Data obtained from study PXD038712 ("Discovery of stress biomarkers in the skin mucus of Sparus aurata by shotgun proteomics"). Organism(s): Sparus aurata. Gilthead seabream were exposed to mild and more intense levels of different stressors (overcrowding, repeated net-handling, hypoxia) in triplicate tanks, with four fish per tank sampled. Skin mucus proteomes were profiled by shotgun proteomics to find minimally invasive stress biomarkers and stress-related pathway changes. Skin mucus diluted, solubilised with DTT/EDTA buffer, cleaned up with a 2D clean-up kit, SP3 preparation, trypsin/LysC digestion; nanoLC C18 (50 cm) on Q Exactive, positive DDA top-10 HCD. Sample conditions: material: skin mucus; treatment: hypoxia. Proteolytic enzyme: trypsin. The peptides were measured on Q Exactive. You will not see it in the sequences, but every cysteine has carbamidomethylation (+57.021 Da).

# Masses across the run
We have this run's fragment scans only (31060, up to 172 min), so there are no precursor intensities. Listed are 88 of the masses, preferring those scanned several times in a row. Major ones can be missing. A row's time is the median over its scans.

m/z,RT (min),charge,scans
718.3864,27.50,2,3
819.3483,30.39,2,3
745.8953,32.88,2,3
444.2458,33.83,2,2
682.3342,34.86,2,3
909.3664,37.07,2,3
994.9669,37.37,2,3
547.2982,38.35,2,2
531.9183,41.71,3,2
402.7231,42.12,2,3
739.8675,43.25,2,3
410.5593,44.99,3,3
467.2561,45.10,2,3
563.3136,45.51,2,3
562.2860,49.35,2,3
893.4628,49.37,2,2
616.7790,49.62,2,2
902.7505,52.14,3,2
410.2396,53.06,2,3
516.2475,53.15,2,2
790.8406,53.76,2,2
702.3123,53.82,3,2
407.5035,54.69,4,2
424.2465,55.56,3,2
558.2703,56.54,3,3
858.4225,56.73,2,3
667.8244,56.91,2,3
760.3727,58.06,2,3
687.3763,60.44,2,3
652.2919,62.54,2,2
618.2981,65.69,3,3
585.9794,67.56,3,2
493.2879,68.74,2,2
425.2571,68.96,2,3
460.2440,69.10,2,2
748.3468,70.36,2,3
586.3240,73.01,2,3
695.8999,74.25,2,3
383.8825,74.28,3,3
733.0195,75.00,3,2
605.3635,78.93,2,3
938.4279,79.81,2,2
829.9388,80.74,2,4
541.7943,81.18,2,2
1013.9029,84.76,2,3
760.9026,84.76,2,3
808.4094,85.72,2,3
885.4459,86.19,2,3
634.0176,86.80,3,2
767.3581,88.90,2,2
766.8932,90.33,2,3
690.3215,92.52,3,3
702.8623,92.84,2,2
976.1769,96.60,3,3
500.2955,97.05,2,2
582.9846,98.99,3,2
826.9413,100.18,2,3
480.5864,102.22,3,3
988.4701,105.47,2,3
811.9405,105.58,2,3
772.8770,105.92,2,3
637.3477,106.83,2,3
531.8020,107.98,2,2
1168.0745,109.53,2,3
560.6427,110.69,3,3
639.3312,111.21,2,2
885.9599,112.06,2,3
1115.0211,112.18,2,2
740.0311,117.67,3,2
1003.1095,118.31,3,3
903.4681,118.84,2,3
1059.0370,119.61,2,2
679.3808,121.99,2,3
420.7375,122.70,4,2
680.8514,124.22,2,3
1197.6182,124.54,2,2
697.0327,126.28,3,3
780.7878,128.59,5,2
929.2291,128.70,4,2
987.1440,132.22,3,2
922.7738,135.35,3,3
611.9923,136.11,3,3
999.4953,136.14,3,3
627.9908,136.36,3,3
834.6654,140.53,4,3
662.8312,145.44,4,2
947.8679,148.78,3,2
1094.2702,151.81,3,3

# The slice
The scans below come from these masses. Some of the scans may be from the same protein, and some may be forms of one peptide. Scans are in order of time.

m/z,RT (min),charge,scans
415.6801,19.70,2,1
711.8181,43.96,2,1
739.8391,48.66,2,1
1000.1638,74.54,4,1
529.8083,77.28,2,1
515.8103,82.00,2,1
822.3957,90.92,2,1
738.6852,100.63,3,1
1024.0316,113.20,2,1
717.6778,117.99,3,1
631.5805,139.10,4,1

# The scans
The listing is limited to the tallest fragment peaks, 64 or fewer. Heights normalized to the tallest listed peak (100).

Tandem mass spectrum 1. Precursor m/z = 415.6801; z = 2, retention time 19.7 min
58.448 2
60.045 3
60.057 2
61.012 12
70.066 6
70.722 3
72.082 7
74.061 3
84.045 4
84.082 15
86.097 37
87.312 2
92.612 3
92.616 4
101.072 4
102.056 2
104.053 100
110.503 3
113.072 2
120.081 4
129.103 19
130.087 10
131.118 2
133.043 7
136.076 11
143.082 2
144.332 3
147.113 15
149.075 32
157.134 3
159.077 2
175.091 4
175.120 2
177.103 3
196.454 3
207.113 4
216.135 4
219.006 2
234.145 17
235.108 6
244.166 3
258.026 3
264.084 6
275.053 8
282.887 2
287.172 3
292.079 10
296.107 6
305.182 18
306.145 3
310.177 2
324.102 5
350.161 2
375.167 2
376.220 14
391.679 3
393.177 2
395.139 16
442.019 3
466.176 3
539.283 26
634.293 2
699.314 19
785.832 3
Fragment annotation: 147.113 = y1 | 234.145 = y2 | 305.182 = y3 | 376.220 = y4 | 539.283 = y5 | 699.314 = y6 | 350.161 = y6^2 | 292.079 = b2 | 129.103 = y1-18 | 130.087 = y1-17 | 216.135 = y2-18 | 287.172 = y3-18 | 264.084 = a2 | 143.082 = int. AA | 159.077 = int. AS | 207.113 = int. YA-28 | 235.108 = int. YA | 296.107 = int. CY-28 | 306.145 = int. YAA | 324.102 = int. CY | 393.177 = int. YAAS | 395.139 = int. CYA | 466.176 = int. CYAA | 60.045 = immonium S | 84.082 = immonium K-17 | 104.053 = immonium M | 133.043 = immonium C(cam) | 136.076 = immonium Y
Interpretation: MCYAASK
Confidence: near certain

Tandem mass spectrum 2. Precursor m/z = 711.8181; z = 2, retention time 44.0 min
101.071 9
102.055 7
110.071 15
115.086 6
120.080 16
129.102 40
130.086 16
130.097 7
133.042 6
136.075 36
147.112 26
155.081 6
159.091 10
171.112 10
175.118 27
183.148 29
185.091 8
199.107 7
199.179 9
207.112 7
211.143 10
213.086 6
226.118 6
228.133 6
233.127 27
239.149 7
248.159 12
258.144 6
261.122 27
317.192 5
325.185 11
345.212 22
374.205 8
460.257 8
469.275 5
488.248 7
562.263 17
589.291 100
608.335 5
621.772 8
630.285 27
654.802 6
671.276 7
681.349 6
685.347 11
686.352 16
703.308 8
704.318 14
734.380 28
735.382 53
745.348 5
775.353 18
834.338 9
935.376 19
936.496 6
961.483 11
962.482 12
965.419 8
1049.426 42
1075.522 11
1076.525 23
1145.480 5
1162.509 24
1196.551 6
Fragment annotation: 175.118 = y1 | 589.291 = y5 | 704.318 = y6 | 775.353 = y7 | 935.376 = y8 | 1049.426 = y9 | 1162.509 = y10 | 630.285 = y11^2 | 261.122 = b2 | 374.205 = b3 | 488.248 = b4 | 834.338 = b7 | 1145.480 = y10-17 | 621.772 = y11-17^2 | 233.127 = a2 | 460.257 = a4 | 703.308 = precursor-17^2 | 171.112 = int. PT-28 | 183.148 = int. PL-28 | 185.091 = int. DP-28 | 199.107 = int. PT | 211.143 = int. PL | 213.086 = int. DP | 228.133 = int. LN | 325.185 = int. PLN | 671.276 = int. PLNCAD | 102.055 = immonium E | 133.042 = immonium C(cam) | 136.075 = immonium Y
Interpretation: YPLNCADPTSER
Confidence: near certain

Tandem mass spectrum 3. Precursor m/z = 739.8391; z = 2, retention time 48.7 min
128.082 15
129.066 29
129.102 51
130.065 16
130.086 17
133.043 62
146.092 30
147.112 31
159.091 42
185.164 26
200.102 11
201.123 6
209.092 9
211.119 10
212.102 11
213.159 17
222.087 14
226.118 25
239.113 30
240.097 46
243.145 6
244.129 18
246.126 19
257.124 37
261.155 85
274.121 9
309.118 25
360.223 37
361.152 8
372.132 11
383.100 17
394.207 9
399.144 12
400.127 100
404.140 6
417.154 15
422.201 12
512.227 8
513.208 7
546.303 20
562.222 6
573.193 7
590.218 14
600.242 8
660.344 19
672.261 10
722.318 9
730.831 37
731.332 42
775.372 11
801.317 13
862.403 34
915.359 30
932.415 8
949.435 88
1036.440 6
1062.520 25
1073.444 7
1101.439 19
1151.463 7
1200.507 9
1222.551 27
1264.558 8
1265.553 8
Fragment annotation: 147.112 = y1 | 261.155 = y2 | 360.223 = y3 | 546.303 = y4 | 660.344 = y5 | 775.372 = y6 | 862.403 = y7 | 949.435 = y8 | 1062.520 = y9 | 1222.551 = y10 | 257.124 = b2 | 417.154 = b3 | 129.102 = y1-18 | 130.086 = y1-17 | 243.145 = y2-18 | 244.129 = y2-17 | 932.415 = y8-17 | 239.113 = b2-18 | 240.097 = b2-17 | 399.144 = b3-18 | 400.127 = b3-17 | 512.227 = b4-18 | 513.208 = b4-17 | 600.242 = b5-17 | 801.317 = b7-18 | 915.359 = b8-18 | 1101.439 = b9-18 | 1200.507 = b10-18 | 730.831 = precursor-18^2 | 201.123 = int. LS | 246.126 = int. CL-28 | 274.121 = int. CL | 361.152 = int. CLS | 404.140 = int. SSDN | 133.043 = immonium C(cam) | 159.091 = immonium W | 731.332 = precursor-18^2+i
Interpretation: QQCLSSDNWVNK
Confidence: near certain

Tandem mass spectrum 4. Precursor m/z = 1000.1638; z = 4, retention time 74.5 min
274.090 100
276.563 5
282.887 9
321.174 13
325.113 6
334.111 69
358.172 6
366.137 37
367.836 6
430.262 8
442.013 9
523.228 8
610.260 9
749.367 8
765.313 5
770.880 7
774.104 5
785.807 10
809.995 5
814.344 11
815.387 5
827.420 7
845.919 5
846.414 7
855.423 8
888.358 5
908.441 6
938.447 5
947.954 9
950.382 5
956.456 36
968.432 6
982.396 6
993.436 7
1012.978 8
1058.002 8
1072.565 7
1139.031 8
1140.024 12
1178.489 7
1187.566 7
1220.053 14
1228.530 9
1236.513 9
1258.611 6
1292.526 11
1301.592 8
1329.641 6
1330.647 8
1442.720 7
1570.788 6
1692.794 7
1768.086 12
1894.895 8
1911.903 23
Fragment annotation: -
Interpretation: no reliable match

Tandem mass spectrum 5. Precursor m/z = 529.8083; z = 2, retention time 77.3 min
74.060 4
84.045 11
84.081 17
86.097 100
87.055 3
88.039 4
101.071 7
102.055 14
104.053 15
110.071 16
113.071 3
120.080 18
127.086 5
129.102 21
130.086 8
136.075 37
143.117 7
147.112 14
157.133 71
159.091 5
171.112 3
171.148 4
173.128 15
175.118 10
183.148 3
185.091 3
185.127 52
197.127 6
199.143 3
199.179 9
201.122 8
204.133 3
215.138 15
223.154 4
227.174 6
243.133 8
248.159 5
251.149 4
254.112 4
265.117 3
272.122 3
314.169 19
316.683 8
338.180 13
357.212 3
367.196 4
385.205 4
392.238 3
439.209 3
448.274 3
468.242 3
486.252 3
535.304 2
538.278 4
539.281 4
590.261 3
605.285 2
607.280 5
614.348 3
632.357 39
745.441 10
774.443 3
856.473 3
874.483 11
Fragment annotation: 147.112 = y1 | 248.159 = y2 | 448.274 = y4 | 535.304 = y5 | 632.357 = y6 | 316.683 = y6^2 | 745.441 = y7 | 874.483 = y8 | 185.127 = b2 | 314.169 = b3 | 129.102 = y1-18 | 130.086 = y1-17 | 614.348 = y6-18 | 856.473 = y8-18 | 157.133 = a2 | 173.128 = int. SL-28 | 185.091 = int. PS | 197.127 = int. LT-18 | 201.122 = int. SL | 215.138 = int. LT | 243.133 = int. LE | 254.112 = int. PSS-18 | 272.122 = int. PSS | 385.205 = int. LPSS | 486.252 = int. PSSLT | 74.060 = immonium T | 84.045 = immonium E-18 | 84.081 = immonium K-17 | 86.097 = immonium L/I | 102.055 = immonium E
Interpretation: ALELPSSLTK
Confidence: near certain

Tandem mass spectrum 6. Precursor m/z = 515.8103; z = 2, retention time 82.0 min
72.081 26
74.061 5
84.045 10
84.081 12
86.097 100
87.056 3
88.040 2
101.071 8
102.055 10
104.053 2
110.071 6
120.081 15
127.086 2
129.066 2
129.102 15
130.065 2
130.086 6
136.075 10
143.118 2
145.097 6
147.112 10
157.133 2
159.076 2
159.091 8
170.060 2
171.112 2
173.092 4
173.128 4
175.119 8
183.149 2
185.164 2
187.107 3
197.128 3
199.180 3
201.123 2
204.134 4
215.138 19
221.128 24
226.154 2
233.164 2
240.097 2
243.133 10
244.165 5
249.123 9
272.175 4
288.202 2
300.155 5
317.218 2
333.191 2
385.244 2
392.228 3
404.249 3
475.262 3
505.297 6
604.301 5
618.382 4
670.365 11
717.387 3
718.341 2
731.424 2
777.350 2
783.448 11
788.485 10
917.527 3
Fragment annotation: 147.112 = y1 | 204.134 = y2 | 317.218 = y3 | 404.249 = y4 | 505.297 = y5 | 618.382 = y6 | 788.485 = y8 | 917.527 = y9 | 243.133 = b2 | 300.155 = b3 | 129.102 = y1-18 | 130.086 = y1-17 | 187.107 = y2-17 | 215.138 = a2 | 385.244 = int. GLIT | 74.061 = immonium T | 84.045 = immonium E-18 | 84.081 = immonium K-17 | 86.097 = immonium L/I | 102.055 = immonium E
Interpretation: IEGLITSLGK
Confidence: near certain

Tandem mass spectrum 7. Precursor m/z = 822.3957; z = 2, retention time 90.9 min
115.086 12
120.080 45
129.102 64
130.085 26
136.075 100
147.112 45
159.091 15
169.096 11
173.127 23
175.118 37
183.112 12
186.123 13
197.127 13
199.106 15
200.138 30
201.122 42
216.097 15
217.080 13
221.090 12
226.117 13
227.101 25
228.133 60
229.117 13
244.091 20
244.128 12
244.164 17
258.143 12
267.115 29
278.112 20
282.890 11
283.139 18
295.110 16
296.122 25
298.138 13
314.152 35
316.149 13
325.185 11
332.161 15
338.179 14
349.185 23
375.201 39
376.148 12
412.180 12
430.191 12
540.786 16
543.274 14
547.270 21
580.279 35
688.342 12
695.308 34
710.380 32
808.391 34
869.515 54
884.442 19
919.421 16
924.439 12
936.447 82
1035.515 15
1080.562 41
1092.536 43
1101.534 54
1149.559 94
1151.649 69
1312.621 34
Fragment annotation: 175.118 = y1 | 338.179 = y2 | 580.279 = y4 | 695.308 = y5 | 808.391 = y6 | 936.447 = y7 | 1035.515 = y8 | 1092.536 = y9 | 1149.559 = y10 | 1312.621 = y11 | 201.122 = b2 | 332.161 = b3 | 919.421 = y7-17 | 183.112 = b2-18 | 314.152 = b3-18 | 173.127 = a2 | 278.112 = int. YGG | 136.075 = immonium Y
Interpretation: LSMYGGVQLDNQYR
Confidence: near certain

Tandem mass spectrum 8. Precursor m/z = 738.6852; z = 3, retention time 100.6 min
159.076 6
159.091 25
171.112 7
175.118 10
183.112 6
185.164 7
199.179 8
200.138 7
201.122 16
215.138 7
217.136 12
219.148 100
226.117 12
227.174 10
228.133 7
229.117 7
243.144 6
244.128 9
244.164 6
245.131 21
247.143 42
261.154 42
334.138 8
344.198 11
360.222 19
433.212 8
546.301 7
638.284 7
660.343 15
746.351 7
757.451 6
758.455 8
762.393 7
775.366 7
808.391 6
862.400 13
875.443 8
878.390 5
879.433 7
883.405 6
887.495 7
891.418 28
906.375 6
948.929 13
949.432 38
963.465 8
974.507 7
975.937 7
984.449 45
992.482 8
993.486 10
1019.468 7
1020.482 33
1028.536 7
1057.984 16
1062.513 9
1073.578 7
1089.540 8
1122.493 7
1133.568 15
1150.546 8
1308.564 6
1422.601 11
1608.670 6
Against scan 3, the neutral mass is about 735.37 Da heavier. Shared peaks include that scan's y2, y3, y4, y5, y6, y7, y8 and y9. Moved by the same mass: scan 3's b2 to 992.482 (b8 here).
Fragment annotation: 261.154 = y2 | 360.222 = y3 | 546.301 = y4 | 660.343 = y5 | 775.366 = y6 | 862.400 = y7 | 949.432 = y8 | 1062.513 = y9 | 891.418 = y14^2 | 948.929 = y15^2 | 984.449 = y16^2 | 1057.984 = y17^2 | 247.143 = b2 | 992.482 = b8 | 243.144 = y2-18 | 244.128 = y2-17 | 975.937 = y16-17^2 | 219.148 = a2 | 183.112 = int. LS-18 | 201.122 = int. LS | 334.138 = int. FAD | 159.091 = immonium W | 993.486 = b8+i
Interpretation: VFADFRQQCLSSDNWVNK
Confidence: near certain

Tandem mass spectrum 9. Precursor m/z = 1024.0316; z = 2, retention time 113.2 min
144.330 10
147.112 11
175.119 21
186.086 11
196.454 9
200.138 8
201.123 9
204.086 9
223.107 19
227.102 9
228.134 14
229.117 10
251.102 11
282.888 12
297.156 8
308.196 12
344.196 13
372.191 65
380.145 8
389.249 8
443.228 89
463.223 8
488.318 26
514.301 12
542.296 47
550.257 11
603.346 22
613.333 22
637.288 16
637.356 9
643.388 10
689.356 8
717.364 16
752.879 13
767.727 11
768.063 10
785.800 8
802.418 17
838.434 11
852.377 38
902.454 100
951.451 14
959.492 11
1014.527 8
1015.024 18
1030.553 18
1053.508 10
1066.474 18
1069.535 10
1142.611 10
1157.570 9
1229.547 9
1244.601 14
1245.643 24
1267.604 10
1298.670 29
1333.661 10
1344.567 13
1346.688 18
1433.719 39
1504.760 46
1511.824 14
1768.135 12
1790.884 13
Fragment annotation: -
Interpretation: no reliable match

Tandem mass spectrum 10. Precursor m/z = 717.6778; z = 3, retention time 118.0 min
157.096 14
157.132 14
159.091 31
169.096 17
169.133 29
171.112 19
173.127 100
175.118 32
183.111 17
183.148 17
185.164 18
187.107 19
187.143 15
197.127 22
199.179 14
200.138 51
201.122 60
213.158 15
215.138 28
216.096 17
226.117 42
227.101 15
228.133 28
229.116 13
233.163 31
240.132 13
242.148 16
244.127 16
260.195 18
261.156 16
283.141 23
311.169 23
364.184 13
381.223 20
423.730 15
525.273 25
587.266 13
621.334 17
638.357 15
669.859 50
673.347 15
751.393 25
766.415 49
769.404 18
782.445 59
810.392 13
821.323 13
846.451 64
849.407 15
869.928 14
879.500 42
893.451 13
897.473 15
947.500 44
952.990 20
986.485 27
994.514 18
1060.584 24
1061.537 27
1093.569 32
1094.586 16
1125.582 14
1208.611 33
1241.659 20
Fragment annotation: 381.223 = y3 | 525.273 = y5 | 638.357 = y6 | 766.415 = y8 | 879.500 = y9 | 201.122 = b2 | 364.184 = b3 | 226.117 = y4-17^2 | 621.334 = y6-17 | 311.169 = y6-17^2 | 183.111 = b2-18 | 173.127 = a2 | 242.148 = int. LGA
Interpretation: SIYFGDSCQDVLGALGSPHK
Confidence: very likely

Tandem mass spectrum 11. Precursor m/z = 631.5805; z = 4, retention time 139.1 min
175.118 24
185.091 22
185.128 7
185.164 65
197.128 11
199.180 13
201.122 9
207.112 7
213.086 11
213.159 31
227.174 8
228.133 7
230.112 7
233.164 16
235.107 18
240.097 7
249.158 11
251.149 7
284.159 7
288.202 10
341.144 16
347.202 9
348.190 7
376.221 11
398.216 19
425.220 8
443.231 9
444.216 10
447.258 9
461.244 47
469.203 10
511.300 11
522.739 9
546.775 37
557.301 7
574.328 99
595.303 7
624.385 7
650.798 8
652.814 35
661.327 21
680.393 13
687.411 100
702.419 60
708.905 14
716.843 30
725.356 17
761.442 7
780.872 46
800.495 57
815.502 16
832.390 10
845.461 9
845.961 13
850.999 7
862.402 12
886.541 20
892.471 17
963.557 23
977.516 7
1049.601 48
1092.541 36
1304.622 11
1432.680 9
Fragment annotation: 175.118 = y1 | 347.202 = y3 | 461.244 = y4 | 574.328 = y5 | 687.411 = y6 | 800.495 = y7 | 963.557 = y8 | 398.216 = b3 | 511.300 = b4 | 624.385 = b5 | 761.442 = b6 | 977.516 = b8 | 1092.541 = b9 | 546.775 = b9^2 | 595.303 = b10^2 | 1304.622 = b11 | 652.814 = b11^2 | 1432.680 = b12 | 716.843 = b12^2 | 780.872 = b13^2 | 862.402 = b14^2 | 443.231 = y4-18 | 444.216 = y4-17 | 557.301 = y5-17 | 233.164 = a2 | 185.091 = int. DP-28 | 199.180 = int. LL-28 | 213.086 = int. DP | 227.174 = int. LL | 228.133 = int. LN | 251.149 = int. IH | 341.144 = int. PDQ | 469.203 = int. PDQQ
Interpretation: FIHLLHSEDPDQQYLILNTAR
Confidence: near certain
Apparently also in the isolation window: VIYALPMLTIK/2 at m/z 631.38, with 213.159 = b2 | 376.221 = b3 | 447.258 = b4 | 702.419 = y6 | 815.502 = y7 | 886.541 = y8 | 1049.601 = y9

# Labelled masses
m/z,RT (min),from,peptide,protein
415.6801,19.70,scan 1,MCYAASK,Cofilin-1-like (A0A671YQQ7)
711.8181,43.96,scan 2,YPLNCADPTSER,PTPN11
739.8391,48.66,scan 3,QQCLSSDNWVNK,stard14
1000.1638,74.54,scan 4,unknown,-
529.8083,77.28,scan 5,ALELPSSLTK,SNRPB2
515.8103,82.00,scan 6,IEGLITSLGK,CA6
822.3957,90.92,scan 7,LSMYGGVQLDNQYR,CA6
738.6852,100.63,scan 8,VFADFRQQCLSSDNWVNK,stard14
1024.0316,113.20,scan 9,unknown,-
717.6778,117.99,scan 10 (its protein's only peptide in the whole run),SIYFGDSCQDVLGALGSPHK,PHAF1 (rests on one peptide)
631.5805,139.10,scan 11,FIHLLHSEDPDQQYLILNTAR,VPS35

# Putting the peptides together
- Scans 3 and 8: 2 peptides of START domain-containing protein 10 (stard14, A0A671UNT3). These scans cover residues 13-30 of its 267 residues.
- Scans 6 and 7: 2 peptides of Carbonic anhydrase 6 (CA6, A0A671TLP4). These scans cover residues 304-313 and 522-535 of its 537 residues.